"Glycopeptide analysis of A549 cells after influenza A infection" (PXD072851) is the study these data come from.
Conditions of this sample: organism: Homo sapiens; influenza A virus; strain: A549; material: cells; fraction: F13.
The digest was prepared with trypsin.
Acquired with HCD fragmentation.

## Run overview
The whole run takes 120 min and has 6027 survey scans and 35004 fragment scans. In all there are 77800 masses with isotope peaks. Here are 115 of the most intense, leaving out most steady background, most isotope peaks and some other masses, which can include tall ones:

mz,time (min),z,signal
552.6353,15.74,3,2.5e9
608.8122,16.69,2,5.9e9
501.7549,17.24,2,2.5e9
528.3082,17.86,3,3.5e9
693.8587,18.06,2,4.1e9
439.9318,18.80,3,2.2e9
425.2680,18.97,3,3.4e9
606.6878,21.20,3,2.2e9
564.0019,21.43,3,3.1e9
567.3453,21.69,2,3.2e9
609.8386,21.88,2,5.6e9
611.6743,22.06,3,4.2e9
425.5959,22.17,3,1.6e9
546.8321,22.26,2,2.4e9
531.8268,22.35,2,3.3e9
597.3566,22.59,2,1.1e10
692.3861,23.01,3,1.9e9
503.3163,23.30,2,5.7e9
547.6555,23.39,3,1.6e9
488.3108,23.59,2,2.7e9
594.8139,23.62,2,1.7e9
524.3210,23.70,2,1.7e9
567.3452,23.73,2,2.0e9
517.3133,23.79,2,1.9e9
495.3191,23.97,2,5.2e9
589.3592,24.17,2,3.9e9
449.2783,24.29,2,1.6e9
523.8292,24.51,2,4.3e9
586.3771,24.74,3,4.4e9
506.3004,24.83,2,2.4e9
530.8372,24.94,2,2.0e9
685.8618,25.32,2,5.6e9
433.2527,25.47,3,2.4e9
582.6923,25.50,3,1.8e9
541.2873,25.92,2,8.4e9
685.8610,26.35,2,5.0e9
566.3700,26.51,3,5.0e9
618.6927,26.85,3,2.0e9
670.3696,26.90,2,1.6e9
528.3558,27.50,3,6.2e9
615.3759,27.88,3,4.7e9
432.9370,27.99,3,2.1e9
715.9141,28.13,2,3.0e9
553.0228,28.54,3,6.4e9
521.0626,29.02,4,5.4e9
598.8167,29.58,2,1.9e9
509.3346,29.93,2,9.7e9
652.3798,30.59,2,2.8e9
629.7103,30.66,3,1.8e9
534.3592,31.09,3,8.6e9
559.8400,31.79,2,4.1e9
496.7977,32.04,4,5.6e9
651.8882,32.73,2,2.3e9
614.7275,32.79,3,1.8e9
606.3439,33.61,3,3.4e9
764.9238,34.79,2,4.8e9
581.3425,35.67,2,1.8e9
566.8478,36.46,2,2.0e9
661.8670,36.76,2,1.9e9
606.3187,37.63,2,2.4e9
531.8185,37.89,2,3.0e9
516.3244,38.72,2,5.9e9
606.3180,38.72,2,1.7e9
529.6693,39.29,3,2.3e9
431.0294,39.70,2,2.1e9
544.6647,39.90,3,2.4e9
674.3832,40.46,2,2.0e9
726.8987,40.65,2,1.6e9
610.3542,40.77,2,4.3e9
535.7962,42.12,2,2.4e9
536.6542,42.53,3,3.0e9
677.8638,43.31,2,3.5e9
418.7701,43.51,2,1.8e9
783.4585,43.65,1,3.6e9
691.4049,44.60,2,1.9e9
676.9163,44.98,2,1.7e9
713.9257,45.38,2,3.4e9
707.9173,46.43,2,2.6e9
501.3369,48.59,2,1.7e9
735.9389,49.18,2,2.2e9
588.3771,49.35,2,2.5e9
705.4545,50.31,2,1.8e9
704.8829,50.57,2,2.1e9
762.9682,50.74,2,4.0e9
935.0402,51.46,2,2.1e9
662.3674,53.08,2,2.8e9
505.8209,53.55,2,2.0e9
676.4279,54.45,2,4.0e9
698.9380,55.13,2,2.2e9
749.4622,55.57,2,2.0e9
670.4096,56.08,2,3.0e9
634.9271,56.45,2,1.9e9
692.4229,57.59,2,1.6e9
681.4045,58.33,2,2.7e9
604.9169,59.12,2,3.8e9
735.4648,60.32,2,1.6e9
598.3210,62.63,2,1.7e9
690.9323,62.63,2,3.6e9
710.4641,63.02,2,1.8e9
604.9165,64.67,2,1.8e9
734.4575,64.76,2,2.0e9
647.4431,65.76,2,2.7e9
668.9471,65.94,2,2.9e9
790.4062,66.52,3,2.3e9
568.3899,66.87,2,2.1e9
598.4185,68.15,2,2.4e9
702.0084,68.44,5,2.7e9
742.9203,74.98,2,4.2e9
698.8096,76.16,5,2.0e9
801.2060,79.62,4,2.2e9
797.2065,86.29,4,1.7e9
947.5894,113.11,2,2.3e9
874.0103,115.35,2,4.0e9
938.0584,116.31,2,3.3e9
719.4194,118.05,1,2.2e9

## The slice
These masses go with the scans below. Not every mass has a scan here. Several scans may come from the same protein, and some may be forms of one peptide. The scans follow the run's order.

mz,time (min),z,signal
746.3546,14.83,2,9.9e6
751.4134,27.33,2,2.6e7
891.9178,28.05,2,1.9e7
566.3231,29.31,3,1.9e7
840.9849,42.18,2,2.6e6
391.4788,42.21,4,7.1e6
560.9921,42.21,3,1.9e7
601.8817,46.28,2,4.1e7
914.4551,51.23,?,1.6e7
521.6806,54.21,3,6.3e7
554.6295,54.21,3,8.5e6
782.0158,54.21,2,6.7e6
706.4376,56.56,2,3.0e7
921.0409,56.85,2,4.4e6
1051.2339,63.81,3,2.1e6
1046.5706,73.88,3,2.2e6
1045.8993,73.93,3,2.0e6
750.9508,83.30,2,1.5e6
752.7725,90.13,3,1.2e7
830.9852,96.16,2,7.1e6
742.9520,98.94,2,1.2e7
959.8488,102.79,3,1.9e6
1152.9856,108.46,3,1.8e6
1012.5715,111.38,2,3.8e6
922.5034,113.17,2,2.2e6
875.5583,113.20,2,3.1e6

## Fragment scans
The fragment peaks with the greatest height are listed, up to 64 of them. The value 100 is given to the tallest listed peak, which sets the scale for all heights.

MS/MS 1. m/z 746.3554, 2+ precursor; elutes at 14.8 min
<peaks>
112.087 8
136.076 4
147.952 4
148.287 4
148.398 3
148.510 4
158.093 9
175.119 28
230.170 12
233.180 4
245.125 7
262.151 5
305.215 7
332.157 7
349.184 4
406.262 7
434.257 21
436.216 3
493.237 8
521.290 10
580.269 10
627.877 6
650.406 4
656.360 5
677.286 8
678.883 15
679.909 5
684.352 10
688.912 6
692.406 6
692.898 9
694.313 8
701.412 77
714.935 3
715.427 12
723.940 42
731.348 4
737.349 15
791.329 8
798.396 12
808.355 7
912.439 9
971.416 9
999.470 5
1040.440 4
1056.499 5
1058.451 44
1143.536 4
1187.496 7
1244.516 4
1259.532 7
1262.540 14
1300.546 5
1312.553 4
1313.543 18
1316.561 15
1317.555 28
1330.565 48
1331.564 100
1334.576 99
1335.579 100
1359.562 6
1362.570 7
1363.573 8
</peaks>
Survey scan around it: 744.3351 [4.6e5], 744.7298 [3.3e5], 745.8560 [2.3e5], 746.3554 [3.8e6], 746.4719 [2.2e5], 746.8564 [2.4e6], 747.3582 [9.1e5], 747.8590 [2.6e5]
Matched peaks:
* 175.119 = y1
* 262.151 = y2
* 349.184 = y3
* 436.216 = y4
* 493.237 = y5
* 580.269 = y6
* 694.313 = y7
* 808.355 = y8
* 971.416 = y9
* 1058.451 = y10
* 434.257 = b1
* 521.290 = b2
* 684.352 = b3
* 798.396 = b4
* 912.439 = b5
* 999.470 = b6
* 1056.499 = b7
* 1143.536 = b8
* 158.093 = y1-NH3
* 245.125 = y2-NH3
* 332.157 = y3-NH3
* 677.286 = y7-NH3
* 791.329 = y8-NH3
* 1040.440 = y10-H2O
* 406.262 = a1
* 656.360 = a3
* 737.349 = p-H2O++
* 112.087 = Imm-R-NH3
* 136.076 = Imm-Y
* 305.215 = tag ion
Best hit: [TMTpro]-ESYNNSGSSSR (0.99)

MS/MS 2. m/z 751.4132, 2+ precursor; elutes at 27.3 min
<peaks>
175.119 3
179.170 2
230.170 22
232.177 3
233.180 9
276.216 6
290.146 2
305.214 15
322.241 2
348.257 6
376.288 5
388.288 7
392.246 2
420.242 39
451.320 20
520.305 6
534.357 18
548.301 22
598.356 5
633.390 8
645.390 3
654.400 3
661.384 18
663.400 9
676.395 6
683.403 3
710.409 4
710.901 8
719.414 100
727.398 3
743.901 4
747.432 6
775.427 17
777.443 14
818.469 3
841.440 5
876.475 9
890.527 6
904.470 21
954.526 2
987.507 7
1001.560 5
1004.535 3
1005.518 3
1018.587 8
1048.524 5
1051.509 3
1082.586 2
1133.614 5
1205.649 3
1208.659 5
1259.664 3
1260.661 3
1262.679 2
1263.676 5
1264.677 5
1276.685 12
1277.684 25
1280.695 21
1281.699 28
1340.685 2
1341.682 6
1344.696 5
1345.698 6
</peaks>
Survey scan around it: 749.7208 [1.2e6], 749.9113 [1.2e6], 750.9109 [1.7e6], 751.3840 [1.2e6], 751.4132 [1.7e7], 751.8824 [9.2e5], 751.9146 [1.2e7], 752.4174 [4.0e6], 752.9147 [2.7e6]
Matched peaks:
* 451.320 = y1
* 598.356 = y2
* 727.398 = y3
* 841.440 = y4
* 954.526 = y5
* 1082.586 = y6
* 420.242 = b1
* 548.301 = b2
* 661.384 = b3
* 775.427 = b4
* 904.470 = b5
* 1051.509 = b6
* 534.357 = y2-CH4SO
* 663.400 = y3-CH4SO
* 777.443 = y4-CH4SO
* 890.527 = y5-CH4SO
* 1018.587 = y6-CH4SO
* 987.507 = b6-CH4SO
* 392.246 = a1
* 520.305 = a2
* 633.390 = a3
* 747.432 = a4
* 876.475 = a5
* 719.414 = p-CH4SO++
* 305.214 = tag ion
Best hit: [TMTpro]-DQLNEM[Oxidation]K[TMTpro] (0.99)

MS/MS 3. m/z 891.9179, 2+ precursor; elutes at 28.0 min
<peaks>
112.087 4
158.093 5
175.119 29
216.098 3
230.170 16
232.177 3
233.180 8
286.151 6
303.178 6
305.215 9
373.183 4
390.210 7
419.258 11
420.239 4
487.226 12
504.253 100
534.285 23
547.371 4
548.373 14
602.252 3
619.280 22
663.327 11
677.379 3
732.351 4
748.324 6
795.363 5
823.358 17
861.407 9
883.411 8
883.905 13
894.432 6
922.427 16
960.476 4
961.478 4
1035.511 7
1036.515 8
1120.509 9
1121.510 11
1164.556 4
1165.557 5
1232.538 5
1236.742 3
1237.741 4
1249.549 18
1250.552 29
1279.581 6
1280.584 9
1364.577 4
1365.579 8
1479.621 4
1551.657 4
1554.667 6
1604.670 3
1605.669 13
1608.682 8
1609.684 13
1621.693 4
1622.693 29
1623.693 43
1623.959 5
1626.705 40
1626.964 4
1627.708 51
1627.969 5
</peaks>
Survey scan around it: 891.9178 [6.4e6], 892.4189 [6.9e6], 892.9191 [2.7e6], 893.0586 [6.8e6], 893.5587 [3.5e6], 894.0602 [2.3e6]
Matched peaks:
* 175.119 = y1
* 303.178 = y2
* 390.210 = y3
* 504.253 = y4
* 619.280 = y5
* 748.324 = y6
* 861.407 = y7
* 960.476 = y8
* 1120.509 = y9
* 1249.549 = y10
* 1364.577 = y11
* 419.258 = b1
* 534.285 = b2
* 663.327 = b3
* 823.358 = b4
* 922.427 = b5
* 1035.511 = b6
* 1164.556 = b7
* 1279.581 = b8
* 158.093 = y1-NH3
* 286.151 = y2-NH3
* 373.183 = y3-NH3
* 487.226 = y4-NH3
* 602.252 = y5-NH3
* 795.363 = a4
* 894.432 = a5
* 883.411 = p-NH3++
* 216.098 = internal SQ
* 112.087 = Imm-R-NH3
* 305.215 = tag ion
* 883.905 = p-NH3++ isotope
* 961.478 = y8 isotope
* 1036.515 = b6 isotope
* 1121.510 = y9 isotope
* 1165.557 = b7 isotope
Best hit: [TMTpro]-NDEC[Carbamidomethyl]VLEDNSQR (0.99)

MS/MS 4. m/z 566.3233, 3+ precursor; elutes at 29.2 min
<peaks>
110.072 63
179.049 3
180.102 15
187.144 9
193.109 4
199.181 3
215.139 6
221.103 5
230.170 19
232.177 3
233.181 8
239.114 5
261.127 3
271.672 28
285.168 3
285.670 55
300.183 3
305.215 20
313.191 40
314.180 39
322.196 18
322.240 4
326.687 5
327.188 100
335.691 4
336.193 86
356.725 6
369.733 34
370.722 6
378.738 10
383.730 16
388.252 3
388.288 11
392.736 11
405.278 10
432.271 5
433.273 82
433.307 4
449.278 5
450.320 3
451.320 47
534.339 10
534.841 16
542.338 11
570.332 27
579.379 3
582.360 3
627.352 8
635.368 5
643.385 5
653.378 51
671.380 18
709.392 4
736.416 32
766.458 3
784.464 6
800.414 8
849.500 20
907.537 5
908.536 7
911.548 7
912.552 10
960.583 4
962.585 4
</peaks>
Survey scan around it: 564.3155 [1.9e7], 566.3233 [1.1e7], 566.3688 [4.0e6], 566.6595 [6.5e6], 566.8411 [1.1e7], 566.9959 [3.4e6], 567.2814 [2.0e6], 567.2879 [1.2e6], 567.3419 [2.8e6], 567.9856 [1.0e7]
Matched peaks:
* 451.320 = y1
* 653.378 = y3
* 800.414 = y4
* 433.273 = b1
* 570.332 = b2
* 285.670 = b2++
* 671.380 = b3
* 336.193 = b3++
* 784.464 = b4
* 392.736 = b4++
* 449.278 = b5++
* 433.307 = y1-H2O
* 635.368 = y3-H2O
* 736.416 = y4-CH4SO
* 849.500 = y5-CH4SO
* 962.585 = y6-CH4SO
* 766.458 = b4-H2O
* 383.730 = b4-H2O++
* 405.278 = a1
* 542.338 = a2
* 643.385 = a3
* 187.144 = internal TI-CO
* 215.139 = internal TI
* 221.103 = internal HT-H2O
* 239.114 = internal HT
* 261.127 = internal LM[Oxidation]
* 110.072 = Imm-H
* 305.215 = tag ion
Best hit: [TMTpro]-QHTILM[Oxidation]SDK[TMTpro] (0.99)

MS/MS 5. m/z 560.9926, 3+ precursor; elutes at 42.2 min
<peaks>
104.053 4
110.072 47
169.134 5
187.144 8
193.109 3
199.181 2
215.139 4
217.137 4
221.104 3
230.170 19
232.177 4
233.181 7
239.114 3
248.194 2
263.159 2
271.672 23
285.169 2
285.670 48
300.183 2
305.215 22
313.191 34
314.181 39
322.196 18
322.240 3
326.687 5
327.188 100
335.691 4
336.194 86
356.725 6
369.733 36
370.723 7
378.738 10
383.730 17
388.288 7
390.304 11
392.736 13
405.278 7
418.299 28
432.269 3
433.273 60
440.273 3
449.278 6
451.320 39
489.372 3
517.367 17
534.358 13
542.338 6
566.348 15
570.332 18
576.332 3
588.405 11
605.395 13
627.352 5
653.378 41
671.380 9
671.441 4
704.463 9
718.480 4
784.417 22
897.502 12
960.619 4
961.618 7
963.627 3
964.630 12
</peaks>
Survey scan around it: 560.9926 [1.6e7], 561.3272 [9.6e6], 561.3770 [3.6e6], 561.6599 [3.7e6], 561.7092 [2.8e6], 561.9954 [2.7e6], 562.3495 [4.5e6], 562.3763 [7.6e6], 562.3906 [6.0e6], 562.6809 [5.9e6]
Relative to scan 4, the neutral mass is about 15.99 Da lighter. Shared peaks include that scan's b2, b2++, b3, b3++, b4++, b5++, y1 and y3. Shifted by that mass: that scan's y4 to 784.417.
Matched peaks:
* 451.320 = y1
* 566.348 = y2
* 653.378 = y3
* 784.417 = y4
* 897.502 = y5
* 433.273 = b1
* 570.332 = b2
* 285.670 = b2++
* 671.380 = b3
* 336.194 = b3++
* 392.736 = b4++
* 449.278 = b5++
* 383.730 = b4-H2O++
* 440.273 = b5-H2O++
* 405.278 = a1
* 542.338 = a2
* 187.144 = internal TI-CO
* 215.139 = internal TI
* 221.104 = internal HT-H2O
* 239.114 = internal HT
* 104.053 = Imm-M
* 110.072 = Imm-H
* 305.215 = tag ion
Best hit: [TMTpro]-QHTILMSDK[TMTpro] (0.99)

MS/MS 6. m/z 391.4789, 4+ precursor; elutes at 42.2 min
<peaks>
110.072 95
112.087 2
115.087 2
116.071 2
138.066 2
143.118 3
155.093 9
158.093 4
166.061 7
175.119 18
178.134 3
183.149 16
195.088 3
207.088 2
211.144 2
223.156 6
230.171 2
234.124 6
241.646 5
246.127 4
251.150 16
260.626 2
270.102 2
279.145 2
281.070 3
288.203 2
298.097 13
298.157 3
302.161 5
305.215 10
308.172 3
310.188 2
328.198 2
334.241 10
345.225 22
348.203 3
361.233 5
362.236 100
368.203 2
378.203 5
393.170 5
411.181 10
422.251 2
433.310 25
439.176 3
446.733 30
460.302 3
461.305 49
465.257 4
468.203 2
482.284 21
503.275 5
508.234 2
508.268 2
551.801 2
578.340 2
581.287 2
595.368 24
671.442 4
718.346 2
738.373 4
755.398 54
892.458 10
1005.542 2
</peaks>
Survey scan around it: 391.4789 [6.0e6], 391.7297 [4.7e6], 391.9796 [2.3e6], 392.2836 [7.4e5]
Matched peaks:
* 175.119 = y1
* 288.203 = y2
* 345.225 = y3
* 482.284 = y4
* 241.646 = y4++
* 595.368 = y5
* 755.398 = y6
* 378.203 = y6++
* 892.458 = y7
* 446.733 = y7++
* 298.157 = y7+++
* 1005.542 = y8
* 503.275 = y8++
* 551.801 = y9++
* 368.203 = y9+++
* 362.236 = b1
* 461.305 = b2
* 671.442 = b4
* 158.093 = y1-NH3
* 328.198 = y3-NH3
* 465.257 = y4-NH3
* 578.340 = y5-NH3
* 738.373 = y6-NH3
* 334.241 = a1
* 433.310 = a2
* 183.149 = internal PL-CO
* 195.088 = internal HG
* 211.144 = internal PL
* 223.156 = internal LH-CO
* 251.150 = internal LH
* 270.102 = internal HC[Carbamidomethyl]-CO
* 298.097 = internal HC[Carbamidomethyl]
* 308.172 = internal LHG
* 348.203 = internal PLH
* 411.181 = internal LHC[Carbamidomethyl]
* 468.203 = internal C[Carbamidomethyl]LHG
* 508.234 = internal PLHC[Carbamidomethyl]
* 110.072 = Imm-H
* 112.087 = Imm-R-NH3
* 305.215 = tag ion
Best hit: [TMTpro]-GVPLHC[Carbamidomethyl]LHGLR (0.99)

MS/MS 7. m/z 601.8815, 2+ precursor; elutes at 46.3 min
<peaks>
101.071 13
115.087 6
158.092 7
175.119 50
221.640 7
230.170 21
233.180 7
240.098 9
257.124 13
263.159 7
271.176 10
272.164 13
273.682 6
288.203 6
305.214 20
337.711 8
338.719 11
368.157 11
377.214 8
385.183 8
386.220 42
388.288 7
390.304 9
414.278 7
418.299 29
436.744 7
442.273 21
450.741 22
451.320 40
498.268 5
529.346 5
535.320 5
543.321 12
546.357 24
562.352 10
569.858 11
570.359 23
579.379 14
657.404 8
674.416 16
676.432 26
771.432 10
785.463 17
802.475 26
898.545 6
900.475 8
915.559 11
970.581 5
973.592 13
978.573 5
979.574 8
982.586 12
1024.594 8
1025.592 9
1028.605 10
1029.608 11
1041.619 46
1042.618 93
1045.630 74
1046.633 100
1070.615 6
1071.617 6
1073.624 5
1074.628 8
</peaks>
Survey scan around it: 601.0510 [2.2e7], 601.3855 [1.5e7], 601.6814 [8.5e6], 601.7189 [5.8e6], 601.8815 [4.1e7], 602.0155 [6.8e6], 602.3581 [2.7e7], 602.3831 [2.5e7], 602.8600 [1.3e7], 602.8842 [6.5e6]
Matched peaks:
* 175.119 = y1
* 288.203 = y2
* 529.346 = y4
* 657.404 = y5
* 785.463 = y6
* 418.299 = b1
* 546.357 = b2
* 674.416 = b3
* 802.475 = b4
* 915.559 = b5
* 158.092 = y1-NH3
* 271.176 = y2-NH3
* 390.304 = a1
* 385.183 = internal QQQ
* 498.268 = internal QQQI
* 101.071 = Imm-Q
* 305.214 = tag ion
Best hit: [TMTpro]-IQQQIIR (0.90) or [TMTpro]-LQQQIIR (0.10)
Mass alone cannot separate the I and L versions.

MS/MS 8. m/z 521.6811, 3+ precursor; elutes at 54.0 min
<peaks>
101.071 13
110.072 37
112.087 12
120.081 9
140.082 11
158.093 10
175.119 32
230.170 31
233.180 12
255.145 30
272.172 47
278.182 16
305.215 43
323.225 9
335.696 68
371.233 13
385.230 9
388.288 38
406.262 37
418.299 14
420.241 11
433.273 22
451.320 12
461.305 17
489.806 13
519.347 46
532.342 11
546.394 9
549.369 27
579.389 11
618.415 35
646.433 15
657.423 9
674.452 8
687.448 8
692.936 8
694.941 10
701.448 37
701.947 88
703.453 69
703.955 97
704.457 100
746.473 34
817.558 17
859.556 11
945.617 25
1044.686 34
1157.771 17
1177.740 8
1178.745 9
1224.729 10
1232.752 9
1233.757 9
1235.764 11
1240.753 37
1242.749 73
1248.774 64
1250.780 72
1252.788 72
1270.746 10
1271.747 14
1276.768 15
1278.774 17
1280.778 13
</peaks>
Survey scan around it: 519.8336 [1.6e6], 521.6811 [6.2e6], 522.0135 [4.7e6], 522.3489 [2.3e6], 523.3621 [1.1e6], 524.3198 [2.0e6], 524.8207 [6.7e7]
Matched peaks:
* 175.119 = y1
* 272.172 = y2
* 817.558 = y4
* 945.617 = y5
* 1044.686 = y6
* 1157.771 = y7
* 579.389 = y7++
* 406.262 = b1
* 519.347 = b2
* 618.415 = b3
* 746.473 = b4
* 859.556 = b5
* 646.433 = b6++
* 158.093 = y1-NH3
* 255.145 = y2-NH3
* 687.448 = y3-NH3
* 674.452 = internal QLK[TMTpro]
* 101.071 = Imm-Q
* 112.087 = Imm-R-NH3
* 305.215 = tag ion
Best hit: [TMTpro]-TIVQLK[TMTpro]PR (0.99)

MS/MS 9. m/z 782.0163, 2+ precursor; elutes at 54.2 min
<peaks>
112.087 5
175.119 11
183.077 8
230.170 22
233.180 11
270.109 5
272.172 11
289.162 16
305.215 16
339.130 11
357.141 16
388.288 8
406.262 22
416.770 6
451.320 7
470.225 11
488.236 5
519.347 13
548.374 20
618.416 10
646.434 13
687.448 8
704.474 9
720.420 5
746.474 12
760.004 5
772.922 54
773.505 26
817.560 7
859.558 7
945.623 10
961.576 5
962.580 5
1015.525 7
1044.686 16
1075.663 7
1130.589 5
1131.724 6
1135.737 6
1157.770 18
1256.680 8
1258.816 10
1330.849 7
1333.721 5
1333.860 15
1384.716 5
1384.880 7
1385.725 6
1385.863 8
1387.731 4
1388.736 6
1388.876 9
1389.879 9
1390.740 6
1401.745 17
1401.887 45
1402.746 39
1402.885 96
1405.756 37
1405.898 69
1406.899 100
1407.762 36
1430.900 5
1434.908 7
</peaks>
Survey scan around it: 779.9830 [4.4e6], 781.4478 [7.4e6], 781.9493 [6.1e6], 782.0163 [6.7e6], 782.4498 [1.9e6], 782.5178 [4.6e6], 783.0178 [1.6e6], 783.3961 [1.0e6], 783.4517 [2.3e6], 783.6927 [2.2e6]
Same neutral mass as scan 8, at another charge and at about the same time. The peaks in common include that scan's b5, b6++, y1, y2, y4, y5, y6 and y7.
Matched peaks:
* 175.119 = y1
* 272.172 = y2
* 704.474 = y3
* 817.560 = y4
* 945.623 = y5
* 1044.686 = y6
* 1157.770 = y7
* 406.262 = b1
* 519.347 = b2
* 618.416 = b3
* 746.474 = b4
* 859.558 = b5
* 646.434 = b6++
* 687.448 = y3-NH3
* 773.505 = p-NH3++
* 112.087 = Imm-R-NH3
* 305.215 = tag ion
Best hit: [TMTpro]-TIVQLK[TMTpro]PR (0.99)

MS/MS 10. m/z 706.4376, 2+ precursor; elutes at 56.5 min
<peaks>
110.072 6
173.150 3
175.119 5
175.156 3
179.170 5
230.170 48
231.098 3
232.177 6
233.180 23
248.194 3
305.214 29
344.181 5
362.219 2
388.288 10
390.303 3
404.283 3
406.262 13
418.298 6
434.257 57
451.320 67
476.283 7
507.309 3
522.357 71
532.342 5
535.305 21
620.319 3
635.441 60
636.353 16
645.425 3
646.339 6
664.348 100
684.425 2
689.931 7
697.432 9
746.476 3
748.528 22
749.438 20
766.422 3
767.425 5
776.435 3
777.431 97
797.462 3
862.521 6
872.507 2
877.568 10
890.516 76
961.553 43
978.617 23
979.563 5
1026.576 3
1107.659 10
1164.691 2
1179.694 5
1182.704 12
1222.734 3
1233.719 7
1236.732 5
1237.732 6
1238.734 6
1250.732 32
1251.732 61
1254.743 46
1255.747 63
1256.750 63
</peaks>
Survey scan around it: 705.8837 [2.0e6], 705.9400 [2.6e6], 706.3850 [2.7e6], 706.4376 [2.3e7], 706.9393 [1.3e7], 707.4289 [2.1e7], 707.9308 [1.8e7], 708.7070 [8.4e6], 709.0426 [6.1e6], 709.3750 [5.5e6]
Matched peaks:
* 451.320 = y1
* 522.357 = y2
* 635.441 = y3
* 748.528 = y4
* 877.568 = y5
* 978.617 = y6
* 434.257 = b1
* 535.305 = b2
* 664.348 = b3
* 777.431 = b4
* 890.516 = b5
* 961.553 = b6
* 646.339 = b3-H2O
* 872.507 = b5-H2O
* 406.262 = a1
* 507.309 = a2
* 636.353 = a3
* 749.438 = a4
* 862.521 = a5
* 697.432 = p-H2O++
* 231.098 = internal TE
* 344.181 = internal TEI
* 305.214 = tag ion
Best hit: [TMTpro]-ETEILAK[TMTpro] (0.99)

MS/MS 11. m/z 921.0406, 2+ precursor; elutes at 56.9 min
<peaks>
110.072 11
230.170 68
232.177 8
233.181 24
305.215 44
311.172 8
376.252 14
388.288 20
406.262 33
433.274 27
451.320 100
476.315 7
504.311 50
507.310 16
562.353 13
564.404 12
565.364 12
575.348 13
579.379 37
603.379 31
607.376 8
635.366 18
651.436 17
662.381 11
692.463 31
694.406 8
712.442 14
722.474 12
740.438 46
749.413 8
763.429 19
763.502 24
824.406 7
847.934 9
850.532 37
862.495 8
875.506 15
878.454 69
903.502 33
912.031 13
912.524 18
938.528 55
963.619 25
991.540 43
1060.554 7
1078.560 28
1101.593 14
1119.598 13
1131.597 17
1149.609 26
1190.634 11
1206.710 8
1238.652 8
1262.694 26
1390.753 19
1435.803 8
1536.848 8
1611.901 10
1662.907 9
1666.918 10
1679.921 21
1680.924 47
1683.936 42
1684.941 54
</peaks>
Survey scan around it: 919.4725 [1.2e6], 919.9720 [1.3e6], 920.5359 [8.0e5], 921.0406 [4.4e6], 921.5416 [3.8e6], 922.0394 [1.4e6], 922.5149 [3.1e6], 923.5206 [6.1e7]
Matched peaks:
* 451.320 = y1
* 579.379 = y2
* 692.463 = y3
* 763.502 = y4
* 850.532 = y5
* 963.619 = y6
* 1206.710 = y8
* 1435.803 = y10
* 406.262 = b1
* 507.310 = b2
* 635.366 = b3
* 763.429 = b4
* 878.454 = b5
* 991.540 = b6
* 1149.609 = b8
* 1262.694 = b9
* 1390.753 = b10
* 562.353 = y2-NH3
* 1060.554 = b7-H2O
* 1131.597 = b8-H2O
* 607.376 = a3
* 912.031 = p-H2O++
* 912.524 = p-NH3++
* 305.215 = tag ion
Best hit: [TMTpro]-TTQQDLSALQK[TMTpro] (0.99)

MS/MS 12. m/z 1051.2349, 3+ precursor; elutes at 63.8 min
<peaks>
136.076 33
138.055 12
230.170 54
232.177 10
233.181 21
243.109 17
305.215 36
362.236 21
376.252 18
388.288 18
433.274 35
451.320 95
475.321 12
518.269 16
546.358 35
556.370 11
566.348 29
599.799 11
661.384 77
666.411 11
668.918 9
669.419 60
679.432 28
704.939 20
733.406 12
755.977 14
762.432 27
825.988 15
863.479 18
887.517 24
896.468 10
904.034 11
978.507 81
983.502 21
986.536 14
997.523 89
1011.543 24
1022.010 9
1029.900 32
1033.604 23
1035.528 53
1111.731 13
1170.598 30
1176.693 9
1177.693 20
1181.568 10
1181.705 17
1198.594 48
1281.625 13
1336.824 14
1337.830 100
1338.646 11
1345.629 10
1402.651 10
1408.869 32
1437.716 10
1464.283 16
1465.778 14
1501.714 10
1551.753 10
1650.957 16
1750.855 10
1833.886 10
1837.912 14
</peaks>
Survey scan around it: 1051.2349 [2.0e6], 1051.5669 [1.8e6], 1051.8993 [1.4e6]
Matched peaks:
* 451.320 = y1
* 566.348 = y2
* 679.432 = y3
* 1111.731 = y4
* 556.370 = y4++
* 1337.830 = y6
* 669.419 = y6++
* 1408.869 = y7
* 704.939 = y7++
* 1650.957 = y9
* 825.988 = y9++
* 904.034 = y11++
* 362.236 = b1
* 433.274 = b2
* 546.358 = b3
* 661.384 = b4
* 762.432 = b5
* 863.479 = b6
* 978.507 = b7
* 1035.528 = b8
* 1198.594 = b9
* 1345.629 = b10
* 1402.651 = b11
* 1501.714 = b12
* 1281.625 = b10-CH4SO
* 1338.646 = b11-CH4SO
* 1437.716 = b12-CH4SO
* 1551.753 = b13-CH4SO
* 1750.855 = b15-CH4SO
* 1170.598 = a9
* 1029.900 = p-CH4SO+++
* 243.109 = internal NQ
* 887.517 = internal PEK[TMTpro]LD
* 136.076 = Imm-Y
* 305.215 = tag ion
Best hit: [TMTpro]-GALDTTDGYM[Oxidation]GVNQAPEK[TMTpro]LDK[TMTpro] (0.99)

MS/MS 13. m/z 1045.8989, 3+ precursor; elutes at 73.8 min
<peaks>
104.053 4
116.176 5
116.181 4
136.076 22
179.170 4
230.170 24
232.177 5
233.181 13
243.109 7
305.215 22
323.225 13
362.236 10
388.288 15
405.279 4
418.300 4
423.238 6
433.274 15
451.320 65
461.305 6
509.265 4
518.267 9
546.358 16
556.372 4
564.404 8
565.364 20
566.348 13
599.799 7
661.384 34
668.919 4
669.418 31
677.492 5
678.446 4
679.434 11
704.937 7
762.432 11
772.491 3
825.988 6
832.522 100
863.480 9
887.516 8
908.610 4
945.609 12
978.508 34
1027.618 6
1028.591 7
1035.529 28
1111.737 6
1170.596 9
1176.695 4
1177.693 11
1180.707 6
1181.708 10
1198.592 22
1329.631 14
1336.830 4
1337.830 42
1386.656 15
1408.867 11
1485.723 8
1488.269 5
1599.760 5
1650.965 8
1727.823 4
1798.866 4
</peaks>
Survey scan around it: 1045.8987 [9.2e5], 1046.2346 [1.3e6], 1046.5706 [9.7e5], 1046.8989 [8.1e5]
Against scan 12, this peptide measures about 16.01 Da lighter. Shared peaks include scan 12's y4, y4++, y6, y6++, y7, y7++, y9 and y9++. Shifted by that mass: scan 12's b10 to 1329.631, b11 to 1386.656, b12 to 1485.723.
Matched peaks:
* 451.320 = y1
* 566.348 = y2
* 679.434 = y3
* 1111.737 = y4
* 556.372 = y4++
* 1337.830 = y6
* 669.418 = y6++
* 1408.867 = y7
* 704.937 = y7++
* 1650.965 = y9
* 825.988 = y9++
* 362.236 = b1
* 433.274 = b2
* 546.358 = b3
* 661.384 = b4
* 762.432 = b5
* 863.480 = b6
* 978.508 = b7
* 1035.529 = b8
* 1198.592 = b9
* 1329.631 = b10
* 1386.656 = b11
* 1485.723 = b12
* 1599.760 = b13
* 1727.823 = b14
* 1798.866 = b15
* 405.279 = a2
* 1170.596 = a9
* 243.109 = internal NQ
* 772.491 = internal PEK[TMTpro]L
* 887.516 = internal PEK[TMTpro]LD
* 104.053 = Imm-M
* 136.076 = Imm-Y
* 305.215 = tag ion
Best hit: [TMTpro]-GALDTTDGYMGVNQAPEK[TMTpro]LDK[TMTpro] (0.99)

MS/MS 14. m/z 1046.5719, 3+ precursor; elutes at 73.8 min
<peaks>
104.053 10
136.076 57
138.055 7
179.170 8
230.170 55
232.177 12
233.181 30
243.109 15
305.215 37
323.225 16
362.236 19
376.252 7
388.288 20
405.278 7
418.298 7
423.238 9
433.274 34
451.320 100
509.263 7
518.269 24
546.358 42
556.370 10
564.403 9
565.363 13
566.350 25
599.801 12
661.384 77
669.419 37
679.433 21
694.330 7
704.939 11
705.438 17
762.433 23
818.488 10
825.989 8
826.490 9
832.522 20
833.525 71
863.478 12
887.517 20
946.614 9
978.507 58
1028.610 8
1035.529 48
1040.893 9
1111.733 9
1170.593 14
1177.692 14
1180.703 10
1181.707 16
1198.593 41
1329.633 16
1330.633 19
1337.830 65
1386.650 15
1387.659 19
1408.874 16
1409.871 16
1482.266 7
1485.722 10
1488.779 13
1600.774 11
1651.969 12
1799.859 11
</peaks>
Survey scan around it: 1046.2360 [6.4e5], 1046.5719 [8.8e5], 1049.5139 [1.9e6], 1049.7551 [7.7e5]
Matched peaks:
* 451.320 = y1
* 566.350 = y2
* 679.433 = y3
* 1111.733 = y4
* 556.370 = y4++
* 1337.830 = y6
* 669.419 = y6++
* 1408.874 = y7
* 704.939 = y7++
* 825.989 = y9++
* 362.236 = b1
* 433.274 = b2
* 546.358 = b3
* 661.384 = b4
* 762.433 = b5
* 863.478 = b6
* 978.507 = b7
* 1035.529 = b8
* 1198.593 = b9
* 1329.633 = b10
* 1386.650 = b11
* 1485.722 = b12
* 405.278 = a2
* 1170.593 = a9
* 243.109 = internal NQ
* 887.517 = internal PEK[TMTpro]LD
* 104.053 = Imm-M
* 136.076 = Imm-Y
* 305.215 = tag ion
* 705.438 = y7++ isotope
* 826.490 = y9++ isotope
* 1330.633 = b10 isotope
* 1387.659 = b11 isotope
* 1409.871 = y7 isotope
Best hit: [TMTpro]-GALDTTDGYMGVNQAPEK[TMTpro]LDK[TMTpro] isolated at M+2 (0.98)

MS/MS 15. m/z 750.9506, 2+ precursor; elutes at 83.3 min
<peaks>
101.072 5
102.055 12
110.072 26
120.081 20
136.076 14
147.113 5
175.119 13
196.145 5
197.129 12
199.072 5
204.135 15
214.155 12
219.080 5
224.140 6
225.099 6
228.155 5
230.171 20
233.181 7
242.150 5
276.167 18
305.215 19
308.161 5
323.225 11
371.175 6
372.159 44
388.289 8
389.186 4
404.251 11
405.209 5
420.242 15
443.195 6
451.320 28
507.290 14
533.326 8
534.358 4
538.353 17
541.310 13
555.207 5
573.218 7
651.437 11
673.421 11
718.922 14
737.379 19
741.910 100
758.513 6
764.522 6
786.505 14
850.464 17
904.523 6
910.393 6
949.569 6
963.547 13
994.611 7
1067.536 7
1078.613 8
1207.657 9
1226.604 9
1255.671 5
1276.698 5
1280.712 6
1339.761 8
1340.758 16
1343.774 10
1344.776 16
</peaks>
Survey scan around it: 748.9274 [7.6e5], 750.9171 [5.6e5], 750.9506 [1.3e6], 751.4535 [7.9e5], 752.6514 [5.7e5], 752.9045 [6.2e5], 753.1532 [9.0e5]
Matched peaks:
* 451.320 = y1
* 538.353 = y2
* 651.437 = y3
* 764.522 = y4
* 994.611 = y6
* 507.290 = b1
* 737.379 = b3
* 850.464 = b4
* 963.547 = b5
* 102.055 = Imm-E
* 305.215 = tag ion
Best hit: [TMTpro]-W[Oxidation]TELLSK[TMTpro] (0.90)

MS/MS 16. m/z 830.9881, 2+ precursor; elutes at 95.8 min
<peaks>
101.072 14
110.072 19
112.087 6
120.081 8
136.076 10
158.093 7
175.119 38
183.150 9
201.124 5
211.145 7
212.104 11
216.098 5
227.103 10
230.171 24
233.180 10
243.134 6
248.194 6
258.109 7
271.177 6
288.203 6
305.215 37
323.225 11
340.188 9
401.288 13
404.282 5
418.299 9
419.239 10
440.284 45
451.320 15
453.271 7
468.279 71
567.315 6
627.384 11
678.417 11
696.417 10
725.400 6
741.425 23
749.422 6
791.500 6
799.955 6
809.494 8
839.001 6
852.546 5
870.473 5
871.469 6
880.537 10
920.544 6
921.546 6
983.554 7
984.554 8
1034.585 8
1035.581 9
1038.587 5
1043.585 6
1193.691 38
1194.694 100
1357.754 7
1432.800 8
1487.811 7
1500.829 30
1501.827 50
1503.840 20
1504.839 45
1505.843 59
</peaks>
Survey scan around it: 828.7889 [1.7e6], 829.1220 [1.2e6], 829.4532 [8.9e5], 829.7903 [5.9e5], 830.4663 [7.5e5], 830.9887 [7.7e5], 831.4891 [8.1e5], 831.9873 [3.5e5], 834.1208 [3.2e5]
Matched peaks:
* 175.119 = y1
* 288.203 = y2
* 401.288 = y3
* 627.384 = y5
* 741.425 = y6
* 870.473 = y7
* 983.554 = y8
* 1193.691 = y10
* 468.279 = b1
* 678.417 = b3
* 791.500 = b4
* 920.544 = b5
* 1034.585 = b6
* 158.093 = y1-NH3
* 271.177 = y2-NH3
* 440.284 = a1
* 340.188 = internal PEI
* 453.271 = internal PILE
* 567.315 = internal PILEN
* 112.087 = Imm-R-NH3
* 136.076 = Imm-Y
* 305.215 = tag ion
* 921.546 = b5 isotope
* 984.554 = y8 isotope
* 1035.581 = b6 isotope
Best hit: [TMTpro]-YPILENPEILR (0.99)

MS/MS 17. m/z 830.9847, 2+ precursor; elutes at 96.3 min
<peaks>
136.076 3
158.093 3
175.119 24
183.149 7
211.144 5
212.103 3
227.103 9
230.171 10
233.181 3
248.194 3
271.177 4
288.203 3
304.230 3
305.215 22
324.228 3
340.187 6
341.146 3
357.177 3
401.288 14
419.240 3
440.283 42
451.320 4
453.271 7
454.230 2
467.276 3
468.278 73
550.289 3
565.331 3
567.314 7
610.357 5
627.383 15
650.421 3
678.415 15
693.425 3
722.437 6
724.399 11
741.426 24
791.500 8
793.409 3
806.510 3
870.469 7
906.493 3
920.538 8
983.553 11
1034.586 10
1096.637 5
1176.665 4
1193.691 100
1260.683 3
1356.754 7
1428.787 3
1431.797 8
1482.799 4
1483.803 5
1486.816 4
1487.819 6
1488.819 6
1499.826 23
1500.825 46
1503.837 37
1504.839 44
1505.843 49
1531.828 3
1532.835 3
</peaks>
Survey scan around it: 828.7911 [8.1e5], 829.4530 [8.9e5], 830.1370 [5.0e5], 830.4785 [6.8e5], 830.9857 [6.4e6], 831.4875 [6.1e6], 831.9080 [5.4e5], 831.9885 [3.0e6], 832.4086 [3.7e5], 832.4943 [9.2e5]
The same precursor as scan 16. Recurring here: that scan's y1, y2, y3, y5, y6, y7, y8 and y10.
Matched peaks:
* 175.119 = y1
* 288.203 = y2
* 401.288 = y3
* 627.383 = y5
* 741.426 = y6
* 870.469 = y7
* 983.553 = y8
* 1096.637 = y9
* 1193.691 = y10
* 468.278 = b1
* 565.331 = b2
* 678.415 = b3
* 791.500 = b4
* 920.538 = b5
* 1034.586 = b6
* 1260.683 = b8
* 158.093 = y1-NH3
* 271.177 = y2-NH3
* 610.357 = y5-NH3
* 724.399 = y6-NH3
* 1176.665 = y10-NH3
* 440.283 = a1
* 650.421 = a3
* 183.149 = internal PI-CO
* 211.144 = internal PI
* 212.103 = internal NP
* 227.103 = internal PE
* 324.228 = internal PIL
* 340.187 = internal PEI
* 341.146 = internal ENP
* 357.177 = internal LEN
* 453.271 = internal PILE
* 454.230 = internal LENP
* 567.314 = internal PILEN
* 136.076 = Imm-Y
* 305.215 = tag ion
Best hit: [TMTpro]-YPILENPEILR (0.99)

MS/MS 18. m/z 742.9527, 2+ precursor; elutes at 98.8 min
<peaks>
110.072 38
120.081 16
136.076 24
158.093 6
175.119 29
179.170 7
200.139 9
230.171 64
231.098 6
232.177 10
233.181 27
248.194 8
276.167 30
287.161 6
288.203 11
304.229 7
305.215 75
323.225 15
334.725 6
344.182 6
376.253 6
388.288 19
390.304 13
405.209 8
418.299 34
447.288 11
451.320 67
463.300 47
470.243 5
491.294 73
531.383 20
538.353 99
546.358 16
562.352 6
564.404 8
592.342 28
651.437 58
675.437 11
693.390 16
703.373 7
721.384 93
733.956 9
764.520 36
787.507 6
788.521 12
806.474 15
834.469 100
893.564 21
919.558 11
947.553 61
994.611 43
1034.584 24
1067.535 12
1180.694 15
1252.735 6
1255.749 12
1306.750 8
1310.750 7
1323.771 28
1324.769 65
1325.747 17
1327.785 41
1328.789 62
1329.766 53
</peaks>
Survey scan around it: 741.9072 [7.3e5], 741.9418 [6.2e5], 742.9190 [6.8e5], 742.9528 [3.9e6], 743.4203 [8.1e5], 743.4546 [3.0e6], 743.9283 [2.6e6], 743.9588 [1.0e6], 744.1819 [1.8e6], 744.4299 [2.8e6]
Relative to scan 15, this peptide measures about 16.00 Da lighter. Shared peaks include that scan's y1, y2, y3, y4 and y6. Shifted by that mass: that scan's b1 to 491.294, b3 to 721.384, b4 to 834.469, b5 to 947.553.
Matched peaks:
* 451.320 = y1
* 538.353 = y2
* 651.437 = y3
* 764.520 = y4
* 893.564 = y5
* 447.288 = y5++
* 994.611 = y6
* 491.294 = b1
* 592.342 = b2
* 721.384 = b3
* 834.469 = b4
* 947.553 = b5
* 1034.584 = b6
* 703.373 = b3-H2O
* 463.300 = a1
* 693.390 = a3
* 806.474 = a4
* 919.558 = a5
* 231.098 = internal TE
* 344.182 = internal TEL
* 305.215 = tag ion
Best hit: [TMTpro]-WTELLSK[TMTpro] (0.99)

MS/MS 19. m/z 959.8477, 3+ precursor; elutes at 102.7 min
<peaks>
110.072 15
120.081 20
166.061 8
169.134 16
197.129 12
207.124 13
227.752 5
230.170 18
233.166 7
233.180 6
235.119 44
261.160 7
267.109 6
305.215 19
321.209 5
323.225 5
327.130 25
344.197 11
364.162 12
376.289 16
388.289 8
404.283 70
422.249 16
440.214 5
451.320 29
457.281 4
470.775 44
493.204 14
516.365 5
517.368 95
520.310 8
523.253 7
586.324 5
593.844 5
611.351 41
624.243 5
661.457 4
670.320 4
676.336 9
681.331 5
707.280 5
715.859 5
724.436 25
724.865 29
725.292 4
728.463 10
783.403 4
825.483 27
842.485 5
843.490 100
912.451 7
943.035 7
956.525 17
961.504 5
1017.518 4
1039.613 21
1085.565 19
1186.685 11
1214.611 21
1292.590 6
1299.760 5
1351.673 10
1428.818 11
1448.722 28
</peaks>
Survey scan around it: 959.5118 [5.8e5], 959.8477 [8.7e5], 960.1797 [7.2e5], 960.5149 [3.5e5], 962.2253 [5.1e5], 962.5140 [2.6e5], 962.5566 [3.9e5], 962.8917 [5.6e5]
Matched peaks:
* 451.320 = y1
* 611.351 = y2
* 724.436 = y3
* 825.483 = y4
* 956.525 = y5
* 1085.565 = y6
* 1214.611 = y7
* 1351.673 = y8
* 676.336 = y8++
* 1448.722 = y9
* 724.865 = y9++
* 1017.518 = y14++
* 404.283 = b1
* 517.368 = b2
* 728.463 = b4
* 843.490 = b5
* 1039.613 = b7
* 1186.685 = b8
* 1299.760 = b9
* 1428.818 = b10
* 715.859 = y9-H2O++
* 376.289 = a1
* 169.134 = internal PV-CO
* 197.129 = internal PV
* 207.124 = internal PH-CO
* 233.166 = internal FL-CO
* 235.119 = internal PH
* 261.160 = internal FL
* 267.109 = internal HE
* 327.130 = internal PND
* 344.197 = internal PVF
* 364.162 = internal EPH
* 440.214 = internal LPND
* 457.281 = internal PVFL
* 493.204 = internal EPHE
* 523.253 = internal PNDPV
* 586.324 = internal PVFLE
* 624.243 = internal PHEEM
* 670.320 = internal PNDPVF
* 725.292 = internal PHEEMT
* 110.072 = Imm-H
* 120.081 = Imm-F
* 305.215 = tag ion
Best hit: [TMTpro]-VLPNDPVFLEPHEEMTLC[Carbamidomethyl]K[TMTpro] isolated at M+1 (0.99)

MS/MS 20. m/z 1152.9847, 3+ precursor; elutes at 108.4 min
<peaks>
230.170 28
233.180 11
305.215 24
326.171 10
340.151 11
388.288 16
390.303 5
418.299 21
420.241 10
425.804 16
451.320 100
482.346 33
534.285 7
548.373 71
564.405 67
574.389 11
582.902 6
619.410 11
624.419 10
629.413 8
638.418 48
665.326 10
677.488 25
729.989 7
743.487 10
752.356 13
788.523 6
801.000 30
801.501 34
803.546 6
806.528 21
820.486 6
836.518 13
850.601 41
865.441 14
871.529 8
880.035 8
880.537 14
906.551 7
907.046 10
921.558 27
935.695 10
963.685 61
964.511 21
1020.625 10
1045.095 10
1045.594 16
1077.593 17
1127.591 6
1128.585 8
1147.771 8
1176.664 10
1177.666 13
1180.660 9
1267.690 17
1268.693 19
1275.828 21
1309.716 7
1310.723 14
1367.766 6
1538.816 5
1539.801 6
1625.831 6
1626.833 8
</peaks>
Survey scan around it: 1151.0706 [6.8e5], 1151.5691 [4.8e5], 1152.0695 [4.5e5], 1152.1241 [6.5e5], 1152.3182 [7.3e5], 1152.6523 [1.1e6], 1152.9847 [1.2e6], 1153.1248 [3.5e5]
Matched peaks:
* 451.320 = y1
* 564.405 = y2
* 677.488 = y3
* 806.528 = y4
* 921.558 = y5
* 1020.625 = y6
* 1180.660 = y7
* 1267.690 = y8
* 1538.816 = y11
* 1625.831 = y12
* 418.299 = b1
* 850.601 = b2
* 425.804 = b2++
* 963.685 = b3
* 482.346 = b3++
* 1147.771 = b5
* 574.389 = b5++
* 1275.828 = b6
* 638.418 = b6++
* 743.487 = b8++
* 801.000 = b9++
* 836.518 = b10++
* 880.035 = b11++
* 1045.095 = b15++
* 788.523 = y4-H2O
* 629.413 = b6-H2O++
* 871.529 = b11-NH3++
* 906.551 = b12-H2O++
* 907.046 = b12-NH3++
* 390.303 = a1
* 935.695 = a3
* 326.171 = internal PLD
* 305.215 = tag ion
* 801.501 = b9++ isotope
* 880.537 = b11++ isotope
* 1045.594 = b15++ isotope
* 1268.693 = y8 isotope
* 1626.833 = y12 isotope
Best hit: [TMTpro]-LK[TMTpro]IPSQPLDASASGDVSC[Carbamidomethyl]VDEILK[TMTpro] isolated at M+2 (0.99)

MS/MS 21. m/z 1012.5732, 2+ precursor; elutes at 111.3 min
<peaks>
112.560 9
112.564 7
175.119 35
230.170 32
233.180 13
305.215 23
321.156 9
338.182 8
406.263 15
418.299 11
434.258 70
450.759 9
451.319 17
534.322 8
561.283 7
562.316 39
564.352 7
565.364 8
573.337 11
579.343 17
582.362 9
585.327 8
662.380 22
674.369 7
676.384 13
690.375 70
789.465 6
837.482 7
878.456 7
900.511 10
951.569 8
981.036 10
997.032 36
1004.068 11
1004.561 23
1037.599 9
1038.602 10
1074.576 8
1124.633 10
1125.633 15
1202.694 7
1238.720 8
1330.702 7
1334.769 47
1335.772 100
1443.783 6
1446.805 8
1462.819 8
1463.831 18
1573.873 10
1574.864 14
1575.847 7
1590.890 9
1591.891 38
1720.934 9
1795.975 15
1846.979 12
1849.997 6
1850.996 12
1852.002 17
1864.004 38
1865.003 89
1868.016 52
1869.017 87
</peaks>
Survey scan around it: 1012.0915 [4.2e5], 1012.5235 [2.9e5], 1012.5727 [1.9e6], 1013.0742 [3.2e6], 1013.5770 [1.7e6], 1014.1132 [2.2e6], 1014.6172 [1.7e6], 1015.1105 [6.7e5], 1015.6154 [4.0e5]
Matched peaks:
* 175.119 = y1
* 338.182 = y2
* 564.352 = y4
* 837.482 = y7
* 1037.599 = y9
* 1124.633 = y10
* 1334.769 = y12
* 1462.819 = y13
* 1590.890 = y14
* 434.258 = b1
* 562.316 = b2
* 690.375 = b3
* 900.511 = b5
* 1074.576 = b7
* 1573.873 = b12
* 321.156 = y2-NH3
* 406.263 = a1
* 534.322 = a2
* 662.380 = a3
* 585.327 = internal PLSSLS
* 305.215 = tag ion
* 1038.602 = y9 isotope
* 1574.864 = b12 isotope
Best hit: [TMTpro]-EQQPLSSLSSVLLYR (0.99)

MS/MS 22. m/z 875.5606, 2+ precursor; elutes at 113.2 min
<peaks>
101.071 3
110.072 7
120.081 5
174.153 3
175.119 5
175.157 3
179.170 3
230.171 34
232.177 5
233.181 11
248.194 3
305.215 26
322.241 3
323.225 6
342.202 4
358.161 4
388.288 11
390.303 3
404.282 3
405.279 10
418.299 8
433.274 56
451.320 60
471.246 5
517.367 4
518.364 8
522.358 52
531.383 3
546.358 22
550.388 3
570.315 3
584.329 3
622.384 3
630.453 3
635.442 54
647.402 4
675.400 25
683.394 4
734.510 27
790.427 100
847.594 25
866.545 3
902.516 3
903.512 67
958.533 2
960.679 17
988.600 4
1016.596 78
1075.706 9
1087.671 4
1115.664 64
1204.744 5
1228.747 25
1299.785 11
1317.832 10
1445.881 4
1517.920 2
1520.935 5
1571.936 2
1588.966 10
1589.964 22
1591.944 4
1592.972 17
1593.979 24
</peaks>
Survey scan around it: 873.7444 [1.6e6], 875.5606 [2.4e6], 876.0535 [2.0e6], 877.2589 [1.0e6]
Matched peaks:
* 451.320 = y1
* 522.358 = y2
* 635.442 = y3
* 734.510 = y4
* 847.594 = y5
* 960.679 = y6
* 1075.706 = y7
* 1204.744 = y8
* 1317.832 = y9
* 433.274 = b1
* 546.358 = b2
* 675.400 = b3
* 790.427 = b4
* 903.512 = b5
* 1016.596 = b6
* 1115.664 = b7
* 1228.747 = b8
* 1299.785 = b9
* 405.279 = a1
* 518.364 = a2
* 647.402 = a3
* 988.600 = a6
* 1087.671 = a7
* 866.545 = p-H2O++
* 342.202 = internal DIL
* 358.161 = internal LED
* 471.246 = internal LEDI
* 101.071 = Imm-Q
* 305.215 = tag ion
Best hit: [TMTpro]-QLEDILVLAK[TMTpro] (0.90)

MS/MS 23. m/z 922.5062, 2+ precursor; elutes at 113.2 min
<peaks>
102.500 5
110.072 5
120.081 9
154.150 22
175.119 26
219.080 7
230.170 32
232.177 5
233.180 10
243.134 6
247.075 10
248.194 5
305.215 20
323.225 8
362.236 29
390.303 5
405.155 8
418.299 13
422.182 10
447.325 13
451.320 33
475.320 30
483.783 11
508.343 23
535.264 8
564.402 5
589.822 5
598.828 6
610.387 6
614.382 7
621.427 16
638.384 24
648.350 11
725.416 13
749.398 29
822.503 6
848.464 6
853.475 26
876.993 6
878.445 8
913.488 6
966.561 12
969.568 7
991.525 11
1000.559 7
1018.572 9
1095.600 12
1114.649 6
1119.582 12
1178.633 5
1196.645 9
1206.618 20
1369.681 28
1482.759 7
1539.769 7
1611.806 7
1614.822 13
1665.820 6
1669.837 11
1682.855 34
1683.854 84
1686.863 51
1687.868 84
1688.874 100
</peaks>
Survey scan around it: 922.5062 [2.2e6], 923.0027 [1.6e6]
Matched peaks:
* 175.119 = y1
* 422.182 = y3
* 535.264 = y4
* 648.350 = y5
* 749.398 = y6
* 878.445 = y7
* 991.525 = y8
* 1119.582 = y9
* 1206.618 = y10
* 1369.681 = y11
* 1482.759 = y12
* 362.236 = b1
* 475.320 = b2
* 638.384 = b3
* 725.416 = b4
* 853.475 = b5
* 966.561 = b6
* 1095.600 = b7
* 1196.645 = b8
* 405.155 = y3-NH3
* 1178.633 = b8-H2O
* 447.325 = a2
* 610.387 = a3
* 913.488 = p-H2O++
* 305.215 = tag ion
Best hit: [TMTpro]-GIYSQLETLIC[Carbamidomethyl]SR (0.90)

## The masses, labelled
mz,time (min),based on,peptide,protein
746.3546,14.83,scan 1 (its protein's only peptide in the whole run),[TMTpro]-ESYNNSGSSSR,AFF4 (rests on one peptide)
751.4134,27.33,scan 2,[TMTpro]-DQLNEM[Oxidation]K[TMTpro],MACF1
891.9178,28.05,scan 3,[TMTpro]-NDEC[Carbamidomethyl]VLEDNSQR,MACF1
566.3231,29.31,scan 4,[TMTpro]-QHTILM[Oxidation]SDK[TMTpro],MACF1
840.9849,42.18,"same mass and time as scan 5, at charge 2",[TMTpro]-QHTILMSDK[TMTpro],MACF1
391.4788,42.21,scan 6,[TMTpro]-GVPLHC[Carbamidomethyl]LHGLR,STK11IP
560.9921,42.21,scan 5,[TMTpro]-QHTILMSDK[TMTpro],MACF1
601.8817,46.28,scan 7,[TMTpro]-IQQQIIR,MACF1 (or a close relative)
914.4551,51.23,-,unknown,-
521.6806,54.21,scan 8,[TMTpro]-TIVQLK[TMTpro]PR,MACF1
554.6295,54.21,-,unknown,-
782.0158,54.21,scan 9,[TMTpro]-TIVQLK[TMTpro]PR,MACF1
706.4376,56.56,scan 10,[TMTpro]-ETEILAK[TMTpro],MACF1
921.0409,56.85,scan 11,[TMTpro]-TTQQDLSALQK[TMTpro],MACF1
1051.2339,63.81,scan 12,[TMTpro]-GALDTTDGYM[Oxidation]GVNQAPEK[TMTpro]LDK[TMTpro],MACF1
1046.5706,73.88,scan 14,[TMTpro]-GALDTTDGYMGVNQAPEK[TMTpro]LDK[TMTpro] isolated at M+2,MACF1
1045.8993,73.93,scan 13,[TMTpro]-GALDTTDGYMGVNQAPEK[TMTpro]LDK[TMTpro],MACF1
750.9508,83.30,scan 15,[TMTpro]-W[Oxidation]TELLSK[TMTpro],MACF1
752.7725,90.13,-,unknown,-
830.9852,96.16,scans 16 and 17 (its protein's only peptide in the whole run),[TMTpro]-YPILENPEILR,CCNH (rests on one peptide)
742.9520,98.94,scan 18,[TMTpro]-WTELLSK[TMTpro],MACF1
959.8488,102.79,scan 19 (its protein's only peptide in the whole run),[TMTpro]-VLPNDPVFLEPHEEMTLC[Carbamidomethyl]K[TMTpro] isolated at M+1,CCNH (rests on one peptide)
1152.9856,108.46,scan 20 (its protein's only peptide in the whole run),[TMTpro]-LK[TMTpro]IPSQPLDASASGDVSC[Carbamidomethyl]VDEILK[TMTpro] isolated at M+2,AFF4 (rests on one peptide)
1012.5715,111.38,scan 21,[TMTpro]-EQQPLSSLSSVLLYR,STK11IP
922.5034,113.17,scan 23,[TMTpro]-GIYSQLETLIC[Carbamidomethyl]SR,STK11IP
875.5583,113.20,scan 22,[TMTpro]-QLEDILVLAK[TMTpro],MACF1

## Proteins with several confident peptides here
- Scans 1 and 20: 2 peptides of AF4/FMR2 family member 4 (AFF4, Q9UHB7). These scans cover residues 154-164 and 298-321 of its 1163 residues.
- Scans 2, 3, 4, 5, 7, 8, 9, 10, 11, 12, 13, 14, 15, 18 and 22: 10 peptides of Microtubule-actin cross-linking factor 1, isoforms 1/2/3/4/5 (MACF1, Q9UPN3). These scans cover residues 332-340, 361-367, 854-861, 889-900, 3644-3654, 3787-3807, 5434-5440, 5447-5456, 5489-5495 and 6151-6157 of its 7388 residues. 1 of the peptides could also come from a close relative.
- Scans 6, 21 and 23: 3 peptides of Serine/threonine-protein kinase 11-interacting protein (STK11IP, Q8N1F8). These scans cover residues 117-140 and 1012-1026 of its 1088 residues.
- Scans 16, 17 and 19: 2 peptides of Cyclin-H (CCNH, P51946). These scans cover residues 40-58 and 178-188 of its 323 residues.